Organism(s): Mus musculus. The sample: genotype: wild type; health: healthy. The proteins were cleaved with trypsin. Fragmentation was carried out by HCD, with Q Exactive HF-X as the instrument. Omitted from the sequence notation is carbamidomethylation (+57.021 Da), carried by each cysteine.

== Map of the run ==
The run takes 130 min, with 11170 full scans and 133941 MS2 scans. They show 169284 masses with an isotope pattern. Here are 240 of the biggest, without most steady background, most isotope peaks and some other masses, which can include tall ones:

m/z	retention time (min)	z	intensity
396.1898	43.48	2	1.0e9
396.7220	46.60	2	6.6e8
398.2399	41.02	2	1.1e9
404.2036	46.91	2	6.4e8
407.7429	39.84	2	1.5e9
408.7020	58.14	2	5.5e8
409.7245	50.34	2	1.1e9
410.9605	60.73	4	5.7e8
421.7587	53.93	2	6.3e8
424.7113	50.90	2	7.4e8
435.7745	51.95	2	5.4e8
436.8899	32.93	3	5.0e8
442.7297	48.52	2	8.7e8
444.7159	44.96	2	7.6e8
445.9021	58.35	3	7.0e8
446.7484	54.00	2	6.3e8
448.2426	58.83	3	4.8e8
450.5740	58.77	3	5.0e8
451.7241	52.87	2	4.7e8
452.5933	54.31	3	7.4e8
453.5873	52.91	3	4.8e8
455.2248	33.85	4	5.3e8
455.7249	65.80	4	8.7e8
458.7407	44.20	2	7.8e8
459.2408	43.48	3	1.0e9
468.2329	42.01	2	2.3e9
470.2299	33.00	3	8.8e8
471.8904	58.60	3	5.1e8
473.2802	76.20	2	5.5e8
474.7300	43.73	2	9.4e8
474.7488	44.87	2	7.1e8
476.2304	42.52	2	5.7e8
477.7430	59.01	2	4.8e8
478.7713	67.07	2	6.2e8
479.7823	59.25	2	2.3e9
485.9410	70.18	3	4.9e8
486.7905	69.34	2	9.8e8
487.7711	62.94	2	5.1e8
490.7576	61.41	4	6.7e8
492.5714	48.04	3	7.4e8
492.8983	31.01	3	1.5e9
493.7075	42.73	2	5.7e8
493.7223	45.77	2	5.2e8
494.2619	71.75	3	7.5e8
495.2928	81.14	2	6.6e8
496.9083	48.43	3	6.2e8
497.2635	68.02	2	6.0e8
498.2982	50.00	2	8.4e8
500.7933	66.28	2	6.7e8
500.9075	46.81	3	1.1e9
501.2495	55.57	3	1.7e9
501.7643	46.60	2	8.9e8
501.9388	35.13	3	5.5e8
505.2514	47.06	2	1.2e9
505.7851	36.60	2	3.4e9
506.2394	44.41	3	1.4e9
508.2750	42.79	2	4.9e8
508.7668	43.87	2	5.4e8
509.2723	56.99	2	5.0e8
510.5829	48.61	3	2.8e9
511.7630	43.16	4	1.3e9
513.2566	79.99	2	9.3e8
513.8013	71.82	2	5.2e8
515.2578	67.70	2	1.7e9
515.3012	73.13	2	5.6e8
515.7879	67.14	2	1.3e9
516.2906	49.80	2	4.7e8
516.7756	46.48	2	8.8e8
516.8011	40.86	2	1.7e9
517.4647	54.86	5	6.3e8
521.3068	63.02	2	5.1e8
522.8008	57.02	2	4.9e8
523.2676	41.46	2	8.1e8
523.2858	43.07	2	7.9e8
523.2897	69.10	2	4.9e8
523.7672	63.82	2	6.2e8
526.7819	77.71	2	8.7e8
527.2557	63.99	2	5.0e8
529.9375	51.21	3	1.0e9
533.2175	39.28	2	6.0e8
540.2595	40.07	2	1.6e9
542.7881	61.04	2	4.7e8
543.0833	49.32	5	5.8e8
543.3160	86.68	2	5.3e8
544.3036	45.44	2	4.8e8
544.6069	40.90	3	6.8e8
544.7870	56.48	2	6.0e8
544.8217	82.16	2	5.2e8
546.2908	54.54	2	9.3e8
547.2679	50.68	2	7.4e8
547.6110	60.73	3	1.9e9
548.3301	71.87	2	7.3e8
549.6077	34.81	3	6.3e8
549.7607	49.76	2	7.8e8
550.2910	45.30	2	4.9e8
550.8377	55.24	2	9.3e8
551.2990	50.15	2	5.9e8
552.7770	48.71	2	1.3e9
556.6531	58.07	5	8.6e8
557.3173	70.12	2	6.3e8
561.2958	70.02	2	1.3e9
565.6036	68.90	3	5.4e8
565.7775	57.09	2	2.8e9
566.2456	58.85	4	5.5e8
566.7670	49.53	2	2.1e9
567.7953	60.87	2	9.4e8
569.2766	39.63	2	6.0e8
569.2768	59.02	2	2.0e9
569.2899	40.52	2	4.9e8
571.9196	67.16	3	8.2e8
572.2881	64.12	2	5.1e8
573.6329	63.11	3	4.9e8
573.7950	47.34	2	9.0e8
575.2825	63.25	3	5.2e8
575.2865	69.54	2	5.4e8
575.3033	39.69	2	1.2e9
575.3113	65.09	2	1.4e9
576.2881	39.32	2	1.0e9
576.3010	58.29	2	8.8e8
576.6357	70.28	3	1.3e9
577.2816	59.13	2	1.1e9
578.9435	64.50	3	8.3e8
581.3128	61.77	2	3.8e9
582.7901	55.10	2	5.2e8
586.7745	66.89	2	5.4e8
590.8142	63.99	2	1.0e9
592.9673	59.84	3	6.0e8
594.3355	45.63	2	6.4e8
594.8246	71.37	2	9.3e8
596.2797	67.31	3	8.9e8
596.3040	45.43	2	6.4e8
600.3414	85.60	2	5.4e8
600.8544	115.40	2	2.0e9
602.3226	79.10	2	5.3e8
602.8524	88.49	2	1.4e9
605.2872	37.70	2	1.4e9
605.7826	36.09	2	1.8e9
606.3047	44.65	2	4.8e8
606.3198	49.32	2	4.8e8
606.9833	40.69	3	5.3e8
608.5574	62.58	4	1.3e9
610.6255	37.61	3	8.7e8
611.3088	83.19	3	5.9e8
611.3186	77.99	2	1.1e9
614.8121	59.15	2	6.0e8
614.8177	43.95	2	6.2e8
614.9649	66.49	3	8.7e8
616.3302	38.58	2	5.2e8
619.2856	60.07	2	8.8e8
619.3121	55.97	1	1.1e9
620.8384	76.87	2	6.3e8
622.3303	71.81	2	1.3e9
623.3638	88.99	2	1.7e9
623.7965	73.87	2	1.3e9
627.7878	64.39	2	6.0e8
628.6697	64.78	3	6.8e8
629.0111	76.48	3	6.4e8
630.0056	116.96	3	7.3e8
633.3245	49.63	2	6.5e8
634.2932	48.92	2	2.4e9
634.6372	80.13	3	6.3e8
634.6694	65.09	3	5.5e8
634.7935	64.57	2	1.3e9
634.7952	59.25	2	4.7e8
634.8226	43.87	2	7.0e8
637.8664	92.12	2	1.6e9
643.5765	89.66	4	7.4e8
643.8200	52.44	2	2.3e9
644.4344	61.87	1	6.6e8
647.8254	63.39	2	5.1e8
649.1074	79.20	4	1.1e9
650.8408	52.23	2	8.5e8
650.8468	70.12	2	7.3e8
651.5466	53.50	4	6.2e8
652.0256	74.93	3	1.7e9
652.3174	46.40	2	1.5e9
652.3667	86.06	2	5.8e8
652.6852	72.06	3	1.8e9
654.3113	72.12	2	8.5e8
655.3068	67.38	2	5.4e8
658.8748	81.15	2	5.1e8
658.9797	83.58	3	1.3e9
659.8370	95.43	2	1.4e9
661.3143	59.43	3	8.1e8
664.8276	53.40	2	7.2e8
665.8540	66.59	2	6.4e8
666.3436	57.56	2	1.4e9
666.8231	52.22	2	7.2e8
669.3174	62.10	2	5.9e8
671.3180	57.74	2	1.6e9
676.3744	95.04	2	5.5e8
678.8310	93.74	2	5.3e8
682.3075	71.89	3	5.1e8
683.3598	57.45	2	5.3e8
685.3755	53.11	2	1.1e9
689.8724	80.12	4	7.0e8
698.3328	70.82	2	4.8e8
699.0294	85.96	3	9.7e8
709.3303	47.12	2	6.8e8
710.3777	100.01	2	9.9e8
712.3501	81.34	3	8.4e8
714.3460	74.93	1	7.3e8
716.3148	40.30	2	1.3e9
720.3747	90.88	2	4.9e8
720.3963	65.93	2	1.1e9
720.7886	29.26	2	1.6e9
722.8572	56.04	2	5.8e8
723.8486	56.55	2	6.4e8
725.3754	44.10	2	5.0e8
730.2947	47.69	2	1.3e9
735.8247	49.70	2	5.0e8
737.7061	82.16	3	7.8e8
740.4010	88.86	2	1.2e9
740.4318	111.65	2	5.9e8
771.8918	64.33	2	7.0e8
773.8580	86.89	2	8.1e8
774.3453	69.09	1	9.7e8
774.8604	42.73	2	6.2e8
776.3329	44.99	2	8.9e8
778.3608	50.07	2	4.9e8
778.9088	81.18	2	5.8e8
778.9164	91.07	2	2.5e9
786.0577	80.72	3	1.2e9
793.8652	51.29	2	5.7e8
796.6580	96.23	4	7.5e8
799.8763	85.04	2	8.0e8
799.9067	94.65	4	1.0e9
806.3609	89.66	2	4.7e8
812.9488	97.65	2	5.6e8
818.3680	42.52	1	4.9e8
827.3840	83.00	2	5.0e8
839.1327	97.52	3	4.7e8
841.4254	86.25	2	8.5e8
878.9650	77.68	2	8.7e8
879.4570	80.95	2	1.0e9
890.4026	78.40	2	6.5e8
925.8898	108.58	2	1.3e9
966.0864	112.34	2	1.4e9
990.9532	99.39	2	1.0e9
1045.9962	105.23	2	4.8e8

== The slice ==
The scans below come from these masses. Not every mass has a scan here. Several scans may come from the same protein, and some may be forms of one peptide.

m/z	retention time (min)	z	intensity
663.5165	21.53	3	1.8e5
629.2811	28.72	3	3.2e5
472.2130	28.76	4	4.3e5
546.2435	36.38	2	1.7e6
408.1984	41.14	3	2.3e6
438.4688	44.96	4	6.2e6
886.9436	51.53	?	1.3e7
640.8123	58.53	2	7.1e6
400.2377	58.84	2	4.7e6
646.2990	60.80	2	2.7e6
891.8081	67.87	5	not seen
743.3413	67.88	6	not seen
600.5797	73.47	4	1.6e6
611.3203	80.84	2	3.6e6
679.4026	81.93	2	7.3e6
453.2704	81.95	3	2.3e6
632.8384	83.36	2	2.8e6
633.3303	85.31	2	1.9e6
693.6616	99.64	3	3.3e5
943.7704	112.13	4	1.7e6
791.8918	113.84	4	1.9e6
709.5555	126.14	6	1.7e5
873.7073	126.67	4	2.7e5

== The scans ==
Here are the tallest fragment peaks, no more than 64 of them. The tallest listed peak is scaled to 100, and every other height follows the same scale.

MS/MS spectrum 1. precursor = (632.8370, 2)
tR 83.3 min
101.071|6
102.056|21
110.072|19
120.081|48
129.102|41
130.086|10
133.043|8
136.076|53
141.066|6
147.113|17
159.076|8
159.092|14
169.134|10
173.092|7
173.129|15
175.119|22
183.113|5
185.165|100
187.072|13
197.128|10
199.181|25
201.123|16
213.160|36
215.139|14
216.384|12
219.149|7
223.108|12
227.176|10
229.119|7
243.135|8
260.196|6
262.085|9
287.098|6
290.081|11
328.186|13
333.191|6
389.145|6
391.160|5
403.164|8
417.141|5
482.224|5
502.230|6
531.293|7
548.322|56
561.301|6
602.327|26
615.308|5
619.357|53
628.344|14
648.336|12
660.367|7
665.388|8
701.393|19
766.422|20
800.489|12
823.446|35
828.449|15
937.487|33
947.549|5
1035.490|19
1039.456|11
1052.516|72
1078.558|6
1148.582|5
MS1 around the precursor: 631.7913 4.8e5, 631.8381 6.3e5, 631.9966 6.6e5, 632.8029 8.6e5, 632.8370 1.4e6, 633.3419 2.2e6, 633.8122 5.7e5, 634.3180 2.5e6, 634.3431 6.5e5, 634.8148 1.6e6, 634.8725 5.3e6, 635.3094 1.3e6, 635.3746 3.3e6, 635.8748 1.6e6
Proposed peptide: VLDNGFAPYLR - firm
From: Polypeptide N-acetylgalactosaminyltransferase 12 (Galnt12, Q8BGT9)
Peak identities:
120.081 immonium F
136.076 immonium Y
175.119 y1
185.165 a2
201.123 int. LD-CO
213.160 b2
229.119 int. LD
287.098 int. DNG
328.186 b3
482.224 b5-NH3
531.293 y4-NH3
548.322 y4
602.327 y5-NH3
619.357 y5
766.422 y6
823.446 y7
937.487 y8
1035.490 y9-NH3
1052.516 y9
1148.582 y10-NH3

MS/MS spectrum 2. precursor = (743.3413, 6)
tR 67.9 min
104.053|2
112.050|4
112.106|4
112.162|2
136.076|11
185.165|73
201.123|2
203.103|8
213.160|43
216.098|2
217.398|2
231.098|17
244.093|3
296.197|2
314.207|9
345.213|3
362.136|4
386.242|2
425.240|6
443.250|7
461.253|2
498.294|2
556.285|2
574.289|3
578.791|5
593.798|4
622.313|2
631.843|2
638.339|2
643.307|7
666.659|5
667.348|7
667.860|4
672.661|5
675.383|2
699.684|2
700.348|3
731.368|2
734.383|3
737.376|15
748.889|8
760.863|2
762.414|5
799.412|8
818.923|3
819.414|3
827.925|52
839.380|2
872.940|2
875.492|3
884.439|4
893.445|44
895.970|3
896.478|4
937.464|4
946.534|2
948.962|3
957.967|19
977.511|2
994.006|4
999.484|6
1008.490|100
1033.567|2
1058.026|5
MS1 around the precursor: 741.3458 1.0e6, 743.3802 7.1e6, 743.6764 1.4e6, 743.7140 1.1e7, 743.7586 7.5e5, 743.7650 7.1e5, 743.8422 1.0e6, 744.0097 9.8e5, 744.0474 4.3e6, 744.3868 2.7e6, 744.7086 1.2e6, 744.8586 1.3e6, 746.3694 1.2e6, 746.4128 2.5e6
Proposed peptide: QIHMVHKPDEDTDMYNTPYTYNAGLYNSPYSAQSHPAAK - tentative
From: Isoform 2 of Sorbin and SH3 domain-containing protein 2 (Sorbs2, Q3UTJ2-2) (or a close relative), if the peptide is right
Peak identities:
104.053 immonium M
136.076 immonium Y
201.123 y2-NH3
386.242 y4
578.791 y11^2
622.313 y12^2
760.863 y14^2
839.380 b14^2
872.940 y17-NH3^2
896.478 y9
Probable second peptide in the scan: LVTEMGTYATQSALSSSRPTK (3+), giving b2 213.160, b3 314.207, y3 345.213, b4 443.250, b5 574.289, y6 675.383, y7 762.414, y9 946.534, y10 1033.567

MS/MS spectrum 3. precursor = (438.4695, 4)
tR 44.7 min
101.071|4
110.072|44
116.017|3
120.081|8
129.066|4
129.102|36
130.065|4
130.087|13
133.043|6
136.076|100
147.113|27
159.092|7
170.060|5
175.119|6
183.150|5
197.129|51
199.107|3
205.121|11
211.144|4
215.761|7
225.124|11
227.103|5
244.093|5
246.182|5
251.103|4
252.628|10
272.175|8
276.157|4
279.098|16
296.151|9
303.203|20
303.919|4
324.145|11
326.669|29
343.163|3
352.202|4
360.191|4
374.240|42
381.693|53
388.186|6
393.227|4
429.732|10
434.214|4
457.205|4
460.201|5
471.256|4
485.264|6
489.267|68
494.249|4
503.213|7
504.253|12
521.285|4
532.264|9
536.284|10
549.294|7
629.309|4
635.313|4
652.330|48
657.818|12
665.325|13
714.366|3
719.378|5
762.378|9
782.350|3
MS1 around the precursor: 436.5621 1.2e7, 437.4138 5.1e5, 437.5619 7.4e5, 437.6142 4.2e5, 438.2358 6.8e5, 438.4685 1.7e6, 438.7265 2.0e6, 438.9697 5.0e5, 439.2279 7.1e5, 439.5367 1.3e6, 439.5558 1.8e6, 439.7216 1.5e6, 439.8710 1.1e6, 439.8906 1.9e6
Proposed peptide: HWIGCGAHLSKPMEK - firm
From: Small ribosomal subunit protein bS16m (Mrps16, Q9CPX7)
Peak identities:
110.072 immonium H
129.102 y1-H2O
130.087 y1-NH3
133.043 immonium C(cam)
147.113 y1
159.092 immonium W
252.628 y4^2
276.157 y2
296.151 a2
324.145 b2
360.191 y6^2
434.214 precursor-NH3^4
460.201 b8^2
485.264 y8^2
494.249 b4
504.253 y4
549.294 y10^2
629.309 y11^2
657.818 y12^2
714.366 y13^2
719.378 y6
782.350 b7

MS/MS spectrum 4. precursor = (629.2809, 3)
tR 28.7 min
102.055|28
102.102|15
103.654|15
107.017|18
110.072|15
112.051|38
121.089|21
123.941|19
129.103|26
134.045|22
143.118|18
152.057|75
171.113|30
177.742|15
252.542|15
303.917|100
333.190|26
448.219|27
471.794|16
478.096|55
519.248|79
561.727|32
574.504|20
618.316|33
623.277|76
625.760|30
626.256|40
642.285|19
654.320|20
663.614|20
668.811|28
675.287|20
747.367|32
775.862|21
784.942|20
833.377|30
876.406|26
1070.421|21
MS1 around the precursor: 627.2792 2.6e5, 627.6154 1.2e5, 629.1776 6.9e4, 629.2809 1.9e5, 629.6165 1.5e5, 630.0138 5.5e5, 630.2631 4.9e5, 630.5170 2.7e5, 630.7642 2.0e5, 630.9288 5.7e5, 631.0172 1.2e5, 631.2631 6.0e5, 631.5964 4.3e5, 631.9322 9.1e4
Proposed peptide: QHRESGEGEEEVADSAR - good
From: Leucine-rich repeat-containing protein 47 (Lrrc47, Q505F5)
Peak identities:
102.055 immonium E
110.072 immonium H
333.190 y3
448.219 y4
519.248 y5
561.727 b10-NH3^2
618.316 y6
623.277 precursor-H2O^3
625.760 b11-H2O^2
626.256 b11-NH3^2
675.287 b12-H2O^2
747.367 y7
876.406 y8

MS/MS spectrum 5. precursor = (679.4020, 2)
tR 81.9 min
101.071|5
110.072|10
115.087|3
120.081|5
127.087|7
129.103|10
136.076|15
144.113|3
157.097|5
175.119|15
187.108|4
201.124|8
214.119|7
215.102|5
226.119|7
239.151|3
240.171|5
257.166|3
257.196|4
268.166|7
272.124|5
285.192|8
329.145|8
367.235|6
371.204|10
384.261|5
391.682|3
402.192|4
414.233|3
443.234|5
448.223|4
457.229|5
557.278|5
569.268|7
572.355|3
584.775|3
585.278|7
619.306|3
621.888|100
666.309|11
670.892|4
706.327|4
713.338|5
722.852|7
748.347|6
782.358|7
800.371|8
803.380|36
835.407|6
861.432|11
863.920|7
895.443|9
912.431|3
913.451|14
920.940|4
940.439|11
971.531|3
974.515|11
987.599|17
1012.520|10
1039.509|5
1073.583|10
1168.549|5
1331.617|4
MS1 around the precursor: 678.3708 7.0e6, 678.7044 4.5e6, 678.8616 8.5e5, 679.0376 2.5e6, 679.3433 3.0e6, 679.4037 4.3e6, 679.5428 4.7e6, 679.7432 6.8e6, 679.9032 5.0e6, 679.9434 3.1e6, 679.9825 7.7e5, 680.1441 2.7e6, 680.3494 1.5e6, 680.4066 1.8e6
Proposed peptide: DVRPYIVGAIVR - good
From: Leucine-rich repeat-containing protein 47 (Lrrc47, Q505F5)
Peak identities:
136.076 immonium Y
175.119 y1
187.108 a2
215.102 b2
371.204 b3
572.355 y10^2
621.888 y11^2
670.892 precursor-NH3^2
971.531 b9
987.599 y9
Probable second peptide in the scan: YQGHVGASLVVGGVDLNGPQLYEVHPHGSYSR (5+), giving y5 569.268, b5 585.278, y6 706.327, b7 713.338, b8 800.371, y7 803.380, b9 913.451, y8 940.439, b10 1012.520, y9 1039.509, y10 1168.549, y11 1331.617

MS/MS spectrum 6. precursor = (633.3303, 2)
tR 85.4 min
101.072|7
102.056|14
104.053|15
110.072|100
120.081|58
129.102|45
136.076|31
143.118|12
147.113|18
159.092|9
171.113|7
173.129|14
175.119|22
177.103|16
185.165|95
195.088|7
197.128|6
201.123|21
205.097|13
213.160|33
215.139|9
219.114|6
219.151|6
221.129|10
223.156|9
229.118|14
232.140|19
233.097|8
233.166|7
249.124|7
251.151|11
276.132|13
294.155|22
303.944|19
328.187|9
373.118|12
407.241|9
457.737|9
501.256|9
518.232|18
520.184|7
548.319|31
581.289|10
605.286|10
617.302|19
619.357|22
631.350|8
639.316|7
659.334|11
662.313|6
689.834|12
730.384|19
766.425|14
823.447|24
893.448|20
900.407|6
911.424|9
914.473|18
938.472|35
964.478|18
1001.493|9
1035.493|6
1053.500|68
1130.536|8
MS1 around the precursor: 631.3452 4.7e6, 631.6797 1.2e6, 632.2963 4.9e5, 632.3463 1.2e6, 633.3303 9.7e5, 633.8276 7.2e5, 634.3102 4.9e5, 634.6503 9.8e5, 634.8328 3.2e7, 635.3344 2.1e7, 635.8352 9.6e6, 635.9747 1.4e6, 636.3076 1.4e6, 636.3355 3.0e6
Relative to scan 1, the neutral mass is about 0.99 Da heavier. The peaks in common include scan 1's b2, b3, y1, y4, y5, y6 and y7. Moved by the same mass: that scan's y8 to 938.472, y9 to 1053.500.
Proposed peptide: VLDN[Deamidated]GFAPYLR - firm
From: Polypeptide N-acetylgalactosaminyltransferase 12 (Galnt12, Q8BGT9)
Peak identities:
120.081 immonium F
136.076 immonium Y
175.119 y1
185.165 a2
213.160 b2
276.132 int. GFA
328.187 b3
548.319 y4
619.357 y5
766.425 y6
823.447 y7
938.472 y8
1035.493 y9-H2O
1053.500 y9

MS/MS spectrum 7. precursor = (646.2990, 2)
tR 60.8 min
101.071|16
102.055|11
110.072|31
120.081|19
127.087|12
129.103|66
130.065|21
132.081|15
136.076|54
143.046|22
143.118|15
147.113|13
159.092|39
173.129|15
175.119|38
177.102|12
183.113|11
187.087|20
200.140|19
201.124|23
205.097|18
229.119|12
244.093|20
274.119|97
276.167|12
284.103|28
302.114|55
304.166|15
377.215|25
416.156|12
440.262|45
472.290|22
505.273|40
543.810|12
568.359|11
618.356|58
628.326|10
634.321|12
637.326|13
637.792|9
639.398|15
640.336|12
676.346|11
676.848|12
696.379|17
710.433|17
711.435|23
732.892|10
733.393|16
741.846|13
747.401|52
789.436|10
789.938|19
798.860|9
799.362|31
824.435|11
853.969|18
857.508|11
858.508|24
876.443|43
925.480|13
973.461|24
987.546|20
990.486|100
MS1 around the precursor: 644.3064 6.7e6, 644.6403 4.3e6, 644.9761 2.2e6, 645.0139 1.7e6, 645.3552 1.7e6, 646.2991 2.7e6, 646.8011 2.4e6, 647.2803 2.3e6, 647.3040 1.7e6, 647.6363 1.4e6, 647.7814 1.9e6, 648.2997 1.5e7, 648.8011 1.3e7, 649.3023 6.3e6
Proposed peptide: DWNEELQTTR - firm
From: Clustered mitochondria protein homolog (Cluh, Q5SW19)
Peak identities:
101.071 immonium Q
102.055 immonium E
159.092 immonium W
175.119 y1
244.093 int. NE
274.119 a2
276.167 y2
284.103 b2-H2O
302.114 b2
377.215 y3
416.156 b3
505.273 y4
618.356 y5
637.792 precursor-NH3^2
747.401 y6
876.443 y7
973.461 y8-NH3
990.486 y8
Probable second peptide in the scan: GFVEFAAKPPAR (2+), giving b2 205.097, b3 304.166, y4 440.262, y5 568.359, y6 639.398, y7 710.433

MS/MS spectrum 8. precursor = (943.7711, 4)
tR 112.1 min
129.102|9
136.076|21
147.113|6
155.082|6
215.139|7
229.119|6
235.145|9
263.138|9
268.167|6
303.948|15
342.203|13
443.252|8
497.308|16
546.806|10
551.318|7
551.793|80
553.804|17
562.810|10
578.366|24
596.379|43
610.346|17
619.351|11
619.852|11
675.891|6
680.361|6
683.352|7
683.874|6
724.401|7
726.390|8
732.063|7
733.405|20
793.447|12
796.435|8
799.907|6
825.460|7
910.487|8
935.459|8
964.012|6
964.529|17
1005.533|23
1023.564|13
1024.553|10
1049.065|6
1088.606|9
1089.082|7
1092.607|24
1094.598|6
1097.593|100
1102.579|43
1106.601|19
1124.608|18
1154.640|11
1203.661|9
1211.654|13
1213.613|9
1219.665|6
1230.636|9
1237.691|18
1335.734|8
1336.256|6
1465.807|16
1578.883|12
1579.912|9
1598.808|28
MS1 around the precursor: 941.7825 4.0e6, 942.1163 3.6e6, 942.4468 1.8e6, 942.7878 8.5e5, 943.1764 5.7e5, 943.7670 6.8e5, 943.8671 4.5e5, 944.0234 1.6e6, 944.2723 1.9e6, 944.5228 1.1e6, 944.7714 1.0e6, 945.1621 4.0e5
Proposed peptide: VYSPHVLNLTLIDLPGITKVPVGDQPPDIEYQIK - firm
From: Dynamin-2 (Dnm2, P39054)
Peak identities:
129.102 y1-H2O
136.076 immonium Y
147.113 y1
155.082 int. PG
215.139 int. LT
229.119 int. ID
235.145 a2
263.138 b2
268.167 int. LPG
342.203 int. LID
443.252 int. TLID
497.308 int. PGITK
551.318 y4
551.793 y9^2
553.804 b10-H2O^2
562.810 b10^2
596.379 int. PGITKV
610.346 b11-H2O^2
619.351 b11^2
619.852 b11^2 M+1
675.891 b12^2
680.361 y5
683.352 b6
724.401 b13-H2O^2
732.063 y20^3
733.405 b13^2
793.447 y6
796.435 b7
799.907 y14^2
910.487 b8
964.012 y17^2
1005.533 y8
1023.564 b9
1049.065 y19^2
1089.082 y20-NH3^2
1097.593 y20^2
1102.579 y9
1106.601 b10-H2O
1124.608 b10
1211.654 y22^2
1213.613 y10-NH3
1230.636 y10
1237.691 b11
1335.734 b25^2
1465.807 b13
1578.883 b14
1598.808 y14

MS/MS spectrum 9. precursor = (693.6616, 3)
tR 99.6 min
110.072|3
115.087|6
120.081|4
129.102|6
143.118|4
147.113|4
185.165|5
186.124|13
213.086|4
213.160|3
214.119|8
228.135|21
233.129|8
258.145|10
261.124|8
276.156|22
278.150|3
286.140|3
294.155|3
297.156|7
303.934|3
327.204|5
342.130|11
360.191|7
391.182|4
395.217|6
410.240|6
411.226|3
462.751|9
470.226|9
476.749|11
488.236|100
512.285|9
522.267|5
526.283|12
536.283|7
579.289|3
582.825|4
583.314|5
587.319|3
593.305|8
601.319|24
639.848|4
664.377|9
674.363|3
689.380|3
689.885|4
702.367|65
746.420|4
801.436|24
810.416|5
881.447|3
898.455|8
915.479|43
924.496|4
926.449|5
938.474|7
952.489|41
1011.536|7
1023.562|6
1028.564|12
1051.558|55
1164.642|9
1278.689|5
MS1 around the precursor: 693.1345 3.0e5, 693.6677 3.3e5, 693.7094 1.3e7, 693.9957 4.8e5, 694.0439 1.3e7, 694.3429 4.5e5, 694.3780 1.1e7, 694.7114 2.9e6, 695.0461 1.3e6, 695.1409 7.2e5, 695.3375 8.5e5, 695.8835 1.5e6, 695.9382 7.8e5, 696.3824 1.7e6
Proposed peptide: unassigned

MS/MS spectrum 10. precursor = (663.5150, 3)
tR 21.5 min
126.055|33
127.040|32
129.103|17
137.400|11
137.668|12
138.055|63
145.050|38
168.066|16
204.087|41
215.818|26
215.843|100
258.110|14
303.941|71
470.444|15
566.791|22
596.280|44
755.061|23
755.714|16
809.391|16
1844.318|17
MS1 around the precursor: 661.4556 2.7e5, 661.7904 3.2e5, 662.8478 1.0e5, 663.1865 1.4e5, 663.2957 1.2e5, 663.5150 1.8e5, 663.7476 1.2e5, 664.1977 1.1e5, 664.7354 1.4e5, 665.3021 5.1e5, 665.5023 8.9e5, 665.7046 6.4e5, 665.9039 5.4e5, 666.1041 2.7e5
Proposed peptide: none found

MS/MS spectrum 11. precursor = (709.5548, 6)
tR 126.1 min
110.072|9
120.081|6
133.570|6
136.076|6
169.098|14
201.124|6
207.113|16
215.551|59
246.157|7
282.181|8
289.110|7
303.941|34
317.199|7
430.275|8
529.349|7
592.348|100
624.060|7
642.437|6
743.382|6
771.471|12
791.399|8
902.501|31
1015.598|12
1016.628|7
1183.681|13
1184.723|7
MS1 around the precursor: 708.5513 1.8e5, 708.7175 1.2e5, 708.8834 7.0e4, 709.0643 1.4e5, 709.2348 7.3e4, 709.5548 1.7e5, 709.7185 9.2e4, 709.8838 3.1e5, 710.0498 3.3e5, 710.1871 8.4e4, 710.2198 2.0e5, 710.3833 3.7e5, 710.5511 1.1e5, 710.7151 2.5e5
Proposed peptide: LQLALDVEHLGEQIQRM[Oxidation]GLQTSDIKSFPALMELVLAAR as its M+2 isotope - tentative
From: Conserved oligomeric Golgi complex subunit 2 (Cog2, Q921L5), if the peptide is right
Peak identities:
110.072 immonium H
120.081 immonium F
169.098 int. PA
246.157 y2
282.181 int. PAL
317.199 y3
430.275 y4
529.349 y5
592.348 y11^2
642.437 y6
771.471 y7
902.501 y8
1015.598 y9
1183.681 y11

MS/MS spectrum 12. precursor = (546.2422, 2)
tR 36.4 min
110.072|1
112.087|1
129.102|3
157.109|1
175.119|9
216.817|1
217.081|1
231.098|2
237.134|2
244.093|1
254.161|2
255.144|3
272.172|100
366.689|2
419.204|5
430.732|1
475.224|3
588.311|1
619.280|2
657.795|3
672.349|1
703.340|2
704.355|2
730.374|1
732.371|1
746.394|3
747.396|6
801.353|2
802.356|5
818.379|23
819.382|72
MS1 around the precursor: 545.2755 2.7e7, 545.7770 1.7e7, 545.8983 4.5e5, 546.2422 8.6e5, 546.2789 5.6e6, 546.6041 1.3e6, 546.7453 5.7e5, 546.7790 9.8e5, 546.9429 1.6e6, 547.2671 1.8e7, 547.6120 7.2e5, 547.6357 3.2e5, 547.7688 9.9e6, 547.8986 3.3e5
Proposed peptide: EMQDLGGGER - good
From: Desmoglein-1-alpha (Dsg1a, Q61495) (or a close relative)
Peak identities:
112.087 immonium R-NH3
157.109 y1-H2O
175.119 y1
475.224 y5
588.311 y6
703.340 y7

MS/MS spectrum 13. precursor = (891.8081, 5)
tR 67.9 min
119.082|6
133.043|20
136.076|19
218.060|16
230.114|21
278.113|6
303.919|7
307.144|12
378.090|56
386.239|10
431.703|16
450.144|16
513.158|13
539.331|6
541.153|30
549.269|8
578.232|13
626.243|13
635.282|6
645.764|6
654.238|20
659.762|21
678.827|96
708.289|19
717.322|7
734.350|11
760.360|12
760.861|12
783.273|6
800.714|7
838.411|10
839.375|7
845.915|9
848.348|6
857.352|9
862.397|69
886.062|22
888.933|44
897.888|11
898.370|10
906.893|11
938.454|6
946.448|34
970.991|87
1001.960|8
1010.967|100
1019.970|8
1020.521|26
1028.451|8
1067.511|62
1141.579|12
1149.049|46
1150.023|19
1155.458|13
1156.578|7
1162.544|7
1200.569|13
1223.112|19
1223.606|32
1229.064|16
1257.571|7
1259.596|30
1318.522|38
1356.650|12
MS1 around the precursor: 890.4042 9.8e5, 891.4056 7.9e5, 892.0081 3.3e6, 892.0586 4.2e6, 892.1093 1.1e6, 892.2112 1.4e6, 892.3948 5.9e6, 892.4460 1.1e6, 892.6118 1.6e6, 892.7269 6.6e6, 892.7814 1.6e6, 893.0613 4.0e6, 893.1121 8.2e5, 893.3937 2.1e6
Proposed peptide: QIHMVHKPDEDTDMYNTPYTYNAGLYNSPYSAQSHPAAK - tentative
From: Isoform 2 of Sorbin and SH3 domain-containing protein 2 (Sorbs2, Q3UTJ2-2) (or a close relative), if the peptide is right
Peak identities:
136.076 immonium Y
386.239 y4
760.861 y14^2
800.714 y22^3
839.375 b14^2
845.915 y16^2
938.454 y18^2
1028.451 b17^2
1156.578 y11
1200.569 y22^2
Probable second peptide in the scan: CGCYIEDTRYPPGGSVPTDEICK (3+), giving b2 218.060, y2 307.144, b3 378.090, b4 541.153, y4 549.269, b5 654.238, y7 862.397, b9 1155.458, y11 1162.544, y12 1259.596, b10 1318.522, y13 1356.650

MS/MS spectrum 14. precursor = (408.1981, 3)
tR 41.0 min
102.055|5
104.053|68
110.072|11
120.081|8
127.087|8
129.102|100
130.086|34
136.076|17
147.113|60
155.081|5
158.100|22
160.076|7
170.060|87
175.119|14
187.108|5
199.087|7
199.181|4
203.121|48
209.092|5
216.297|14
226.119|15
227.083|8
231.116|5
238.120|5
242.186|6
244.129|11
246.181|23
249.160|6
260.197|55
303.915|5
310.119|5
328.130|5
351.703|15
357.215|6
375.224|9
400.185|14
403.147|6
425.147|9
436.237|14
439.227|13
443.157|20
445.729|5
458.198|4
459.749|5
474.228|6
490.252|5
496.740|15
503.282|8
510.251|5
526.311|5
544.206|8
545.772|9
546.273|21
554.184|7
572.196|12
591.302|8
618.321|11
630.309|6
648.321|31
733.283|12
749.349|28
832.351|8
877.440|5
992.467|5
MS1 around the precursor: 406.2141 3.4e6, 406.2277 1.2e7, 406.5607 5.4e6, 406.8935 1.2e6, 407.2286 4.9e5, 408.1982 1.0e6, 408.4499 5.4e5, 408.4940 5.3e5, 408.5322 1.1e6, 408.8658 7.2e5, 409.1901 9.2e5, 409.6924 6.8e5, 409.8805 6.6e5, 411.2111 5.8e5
Proposed peptide: MVDKMDQDLK - firm
From: Synaptosomal-associated protein 29 (Snap29, Q9ERB0)
Peak identities:
104.053 immonium M
129.102 y1-H2O
130.086 y1-NH3
147.113 y1
203.121 a2
231.116 b2
242.186 y2-H2O
260.197 y2
328.130 b3-H2O
357.215 y3-H2O
375.224 y3
439.227 y7^2
496.740 y8^2
503.282 y4
546.273 y9^2
749.349 y6
877.440 y7
992.467 y8

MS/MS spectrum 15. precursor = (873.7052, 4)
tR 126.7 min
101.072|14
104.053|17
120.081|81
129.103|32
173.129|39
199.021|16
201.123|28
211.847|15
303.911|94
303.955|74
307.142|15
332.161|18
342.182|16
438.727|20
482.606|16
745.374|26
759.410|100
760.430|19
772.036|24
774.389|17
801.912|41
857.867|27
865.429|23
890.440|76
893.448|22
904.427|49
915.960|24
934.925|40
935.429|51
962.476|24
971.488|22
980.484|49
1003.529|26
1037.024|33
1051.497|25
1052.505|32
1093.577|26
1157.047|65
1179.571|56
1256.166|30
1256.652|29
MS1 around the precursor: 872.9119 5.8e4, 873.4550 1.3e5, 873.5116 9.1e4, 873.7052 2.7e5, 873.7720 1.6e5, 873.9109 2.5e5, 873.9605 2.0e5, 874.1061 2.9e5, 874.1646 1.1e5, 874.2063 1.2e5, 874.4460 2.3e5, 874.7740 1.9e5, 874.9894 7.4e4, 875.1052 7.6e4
Proposed peptide: TVYSVLETSPDILLEEVILVDDYSDREHLK as its M+1 isotope - good
From: Polypeptide N-acetylgalactosaminyltransferase 12 (Galnt12, Q8BGT9)
Peak identities:
129.103 y1-H2O
173.129 a2
201.123 b2
745.374 y12^2
774.389 b7-H2O
801.912 y13^2
893.448 b8
915.960 y15^2
962.476 b9-H2O
971.488 y16-H2O^2
980.484 b9
1037.024 y17^2
1093.577 y18^2
1256.166 y21^2

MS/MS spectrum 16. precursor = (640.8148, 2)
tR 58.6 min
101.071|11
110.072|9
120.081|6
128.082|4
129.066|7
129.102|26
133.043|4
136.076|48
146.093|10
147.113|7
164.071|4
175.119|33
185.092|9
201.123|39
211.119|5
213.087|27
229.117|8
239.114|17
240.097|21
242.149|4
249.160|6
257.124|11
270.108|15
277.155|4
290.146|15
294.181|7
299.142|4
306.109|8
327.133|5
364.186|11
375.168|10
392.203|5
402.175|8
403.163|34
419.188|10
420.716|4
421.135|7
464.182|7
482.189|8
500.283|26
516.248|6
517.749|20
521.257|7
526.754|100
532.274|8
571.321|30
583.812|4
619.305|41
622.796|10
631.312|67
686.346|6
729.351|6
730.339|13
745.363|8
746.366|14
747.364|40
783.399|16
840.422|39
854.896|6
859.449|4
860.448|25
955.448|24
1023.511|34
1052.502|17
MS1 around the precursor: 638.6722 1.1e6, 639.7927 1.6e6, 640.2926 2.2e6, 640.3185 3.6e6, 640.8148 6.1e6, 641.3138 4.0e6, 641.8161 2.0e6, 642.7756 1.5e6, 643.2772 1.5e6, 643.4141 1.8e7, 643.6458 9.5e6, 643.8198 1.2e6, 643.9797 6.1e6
Proposed peptide: DLPDGPDAPIDR - good
From: Synaptosomal-associated protein 29 (Snap29, Q9ERB0)
Peak identities:
175.119 y1
201.123 a2
229.117 b2
270.108 int. PDG
290.146 y2
392.203 y7^2
420.716 y8^2
482.189 int. PDGPD
500.283 y4
517.749 y10-H2O^2
526.754 y10^2
571.321 y5
686.346 y6
783.399 y7
840.422 y8
955.448 y9
1052.502 y10

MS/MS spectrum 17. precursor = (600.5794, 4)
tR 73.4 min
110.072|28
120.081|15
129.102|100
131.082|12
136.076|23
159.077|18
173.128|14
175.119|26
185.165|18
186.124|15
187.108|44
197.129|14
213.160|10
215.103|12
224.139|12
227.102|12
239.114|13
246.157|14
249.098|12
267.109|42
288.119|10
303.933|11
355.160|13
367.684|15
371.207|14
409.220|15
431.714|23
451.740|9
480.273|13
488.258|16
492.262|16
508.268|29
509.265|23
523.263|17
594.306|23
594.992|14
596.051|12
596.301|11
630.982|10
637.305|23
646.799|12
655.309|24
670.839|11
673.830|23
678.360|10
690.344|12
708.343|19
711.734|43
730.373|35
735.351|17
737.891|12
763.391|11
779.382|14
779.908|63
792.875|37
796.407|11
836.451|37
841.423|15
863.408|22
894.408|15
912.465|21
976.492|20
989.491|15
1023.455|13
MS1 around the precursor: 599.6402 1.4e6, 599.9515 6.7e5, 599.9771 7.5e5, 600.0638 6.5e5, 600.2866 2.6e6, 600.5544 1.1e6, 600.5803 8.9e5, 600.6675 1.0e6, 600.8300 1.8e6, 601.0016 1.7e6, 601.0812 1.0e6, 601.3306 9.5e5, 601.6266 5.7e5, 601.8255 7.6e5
Proposed peptide: HEPVLPRPPLPADALGAHGEAVR - tentative
From: Polypeptide N-acetylgalactosaminyltransferase 12 (Galnt12, Q8BGT9), if the peptide is right
Peak identities:
110.072 immonium H
175.119 y1
239.114 a2
249.098 b2-H2O
267.109 b2
711.734 y21^3
779.382 y8-NH3
796.407 y8

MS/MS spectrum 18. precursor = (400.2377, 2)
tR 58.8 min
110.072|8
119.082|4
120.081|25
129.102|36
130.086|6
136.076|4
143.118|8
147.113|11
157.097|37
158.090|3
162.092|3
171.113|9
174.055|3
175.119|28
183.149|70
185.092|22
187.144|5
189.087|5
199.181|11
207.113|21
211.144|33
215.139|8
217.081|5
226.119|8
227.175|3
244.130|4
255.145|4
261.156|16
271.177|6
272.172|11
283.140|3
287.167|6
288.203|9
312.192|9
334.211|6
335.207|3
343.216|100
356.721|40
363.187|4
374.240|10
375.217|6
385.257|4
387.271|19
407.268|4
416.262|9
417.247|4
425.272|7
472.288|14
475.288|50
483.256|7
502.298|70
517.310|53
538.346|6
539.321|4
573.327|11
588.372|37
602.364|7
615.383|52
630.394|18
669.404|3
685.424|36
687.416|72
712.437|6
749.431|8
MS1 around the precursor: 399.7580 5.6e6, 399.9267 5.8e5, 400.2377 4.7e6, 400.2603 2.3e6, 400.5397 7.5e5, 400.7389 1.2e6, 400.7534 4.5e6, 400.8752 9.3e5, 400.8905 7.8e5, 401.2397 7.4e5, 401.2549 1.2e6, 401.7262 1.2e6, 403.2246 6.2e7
Proposed peptide: SPIDVIR - firm
From: Polypeptide N-acetylgalactosaminyltransferase 12 (Galnt12, Q8BGT9)
Peak identities:
157.097 a2
158.090 y1-NH3
175.119 y1
185.092 b2
271.177 y2-NH3
288.203 y2
356.721 y6^2
387.271 y3
502.298 y4
615.383 y5
712.437 y6

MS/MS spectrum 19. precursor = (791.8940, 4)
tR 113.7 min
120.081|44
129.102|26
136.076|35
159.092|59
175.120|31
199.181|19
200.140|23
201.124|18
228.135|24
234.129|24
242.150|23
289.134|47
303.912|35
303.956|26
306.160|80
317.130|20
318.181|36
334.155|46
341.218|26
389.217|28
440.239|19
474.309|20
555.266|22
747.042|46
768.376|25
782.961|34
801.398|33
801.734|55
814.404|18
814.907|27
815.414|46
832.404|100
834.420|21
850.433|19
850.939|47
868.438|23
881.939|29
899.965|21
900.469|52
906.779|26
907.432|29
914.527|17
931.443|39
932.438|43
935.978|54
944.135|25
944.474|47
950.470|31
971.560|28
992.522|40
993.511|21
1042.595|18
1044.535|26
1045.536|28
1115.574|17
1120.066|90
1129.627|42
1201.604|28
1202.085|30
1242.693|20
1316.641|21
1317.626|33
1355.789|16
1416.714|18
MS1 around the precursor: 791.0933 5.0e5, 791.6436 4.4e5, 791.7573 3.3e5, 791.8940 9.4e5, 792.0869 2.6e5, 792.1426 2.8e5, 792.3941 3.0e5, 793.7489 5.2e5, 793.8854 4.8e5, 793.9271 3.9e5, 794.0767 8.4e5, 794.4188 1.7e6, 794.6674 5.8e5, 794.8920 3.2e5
Proposed peptide: WFLDTVYPELHVPEDRPGFFGMLQNR as its M+1 isotope - good
From: Polypeptide N-acetylgalactosaminyltransferase 12 (Galnt12, Q8BGT9)
Peak identities:
120.081 immonium F
136.076 immonium Y
159.092 immonium W
175.120 y1
306.160 a2
334.155 b2
555.266 y14^3
747.042 y19^3
801.398 y20^3
801.734 y20^3 M+1
832.404 y14^2
834.420 y21^3
881.939 y15^2
907.432 b7-H2O
944.135 y24^3
944.474 y24^3 M+1
950.470 y16^2
1120.066 y19^2
1201.604 y20^2
1317.626 b22^2

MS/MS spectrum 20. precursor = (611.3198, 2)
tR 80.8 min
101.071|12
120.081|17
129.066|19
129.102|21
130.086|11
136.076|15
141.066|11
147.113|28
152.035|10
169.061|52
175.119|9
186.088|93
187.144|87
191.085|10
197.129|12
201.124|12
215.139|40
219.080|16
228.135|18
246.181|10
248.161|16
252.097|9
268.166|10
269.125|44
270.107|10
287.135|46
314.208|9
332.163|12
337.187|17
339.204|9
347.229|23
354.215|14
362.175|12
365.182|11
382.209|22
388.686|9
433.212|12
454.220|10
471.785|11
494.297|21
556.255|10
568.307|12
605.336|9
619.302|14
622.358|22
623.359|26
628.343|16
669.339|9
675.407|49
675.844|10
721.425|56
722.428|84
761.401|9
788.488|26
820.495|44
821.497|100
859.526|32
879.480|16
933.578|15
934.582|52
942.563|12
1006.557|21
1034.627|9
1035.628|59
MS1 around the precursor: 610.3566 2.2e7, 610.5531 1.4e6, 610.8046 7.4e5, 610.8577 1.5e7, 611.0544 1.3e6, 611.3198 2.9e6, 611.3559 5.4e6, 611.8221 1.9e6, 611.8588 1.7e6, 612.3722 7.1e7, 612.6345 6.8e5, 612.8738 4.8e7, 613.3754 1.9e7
Proposed peptide: EVNPLLYSMR - good
From: Z-DNA-binding protein 1 (Zbp1, Q9QY24)
Peak identities:
136.076 immonium Y
175.119 y1
201.124 a2
556.255 y4
669.339 y5
879.480 y7
Probable second peptide in the scan: GQTLVVQFTVK (2+), giving y1 147.113, b2 186.088, y2 246.181, b3 287.135, y3 347.229, y4 494.297, y5 622.358, y6 721.425, y7 820.495, y8 933.578, y9 1034.627

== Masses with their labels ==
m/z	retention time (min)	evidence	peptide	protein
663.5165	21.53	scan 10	unknown	-
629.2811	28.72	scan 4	QHRESGEGEEEVADSAR	Lrrc47
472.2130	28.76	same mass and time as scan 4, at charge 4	QHRESGEGEEEVADSAR	Lrrc47
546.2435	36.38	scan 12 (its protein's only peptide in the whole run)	EMQDLGGGER	Dsg1a (or a close relative) (rests on one peptide)
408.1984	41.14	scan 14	MVDKMDQDLK	Snap29
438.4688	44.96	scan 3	HWIGCGAHLSKPMEK	Mrps16
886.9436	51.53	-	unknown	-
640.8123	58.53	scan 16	DLPDGPDAPIDR	Snap29
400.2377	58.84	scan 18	SPIDVIR	Galnt12
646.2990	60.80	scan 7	DWNEELQTTR	Cluh
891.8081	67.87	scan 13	QIHMVHKPDEDTDMYNTPYTYNAGLYNSPYSAQSHPAAK (uncertain)	Sorbs2 (or a close relative), if the peptide is right
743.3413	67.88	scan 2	QIHMVHKPDEDTDMYNTPYTYNAGLYNSPYSAQSHPAAK (uncertain)	Sorbs2 (or a close relative), if the peptide is right
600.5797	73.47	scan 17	HEPVLPRPPLPADALGAHGEAVR (uncertain)	Galnt12, if the peptide is right
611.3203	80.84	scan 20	EVNPLLYSMR	Zbp1
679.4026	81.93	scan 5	DVRPYIVGAIVR	Lrrc47
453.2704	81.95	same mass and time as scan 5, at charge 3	DVRPYIVGAIVR	Lrrc47
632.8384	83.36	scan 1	VLDNGFAPYLR	Galnt12
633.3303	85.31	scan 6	VLDN[Deamidated]GFAPYLR	Galnt12
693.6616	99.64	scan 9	unknown	-
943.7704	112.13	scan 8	VYSPHVLNLTLIDLPGITKVPVGDQPPDIEYQIK	Dnm2
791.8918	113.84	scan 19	WFLDTVYPELHVPEDRPGFFGMLQNR as its M+1 isotope	Galnt12
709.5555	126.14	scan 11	LQLALDVEHLGEQIQRM[Oxidation]GLQTSDIKSFPALMELVLAAR as its M+2 isotope (uncertain)	Cog2, if the peptide is right
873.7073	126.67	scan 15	TVYSVLETSPDILLEEVILVDDYSDREHLK as its M+1 isotope	Galnt12

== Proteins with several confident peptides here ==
- Scans 1, 6, 15, 18 and 19: 4 peptides of Polypeptide N-acetylgalactosaminyltransferase 12 (Galnt12, Q8BGT9). These scans cover residues 150-179, 295-301, 422-447 and 549-559 of its 576 residues. Scan 17 may belong here too.
- Scans 4 and 5: 2 peptides of Leucine-rich repeat-containing protein 47 (Lrrc47, Q505F5). These scans cover residues 289-305 and 330-341 of its 581 residues.
- Scans 14 and 16: 2 peptides of Synaptosomal-associated protein 29 (Snap29, Q9ERB0). These scans cover residues 30-41 and 94-103 of its 260 residues.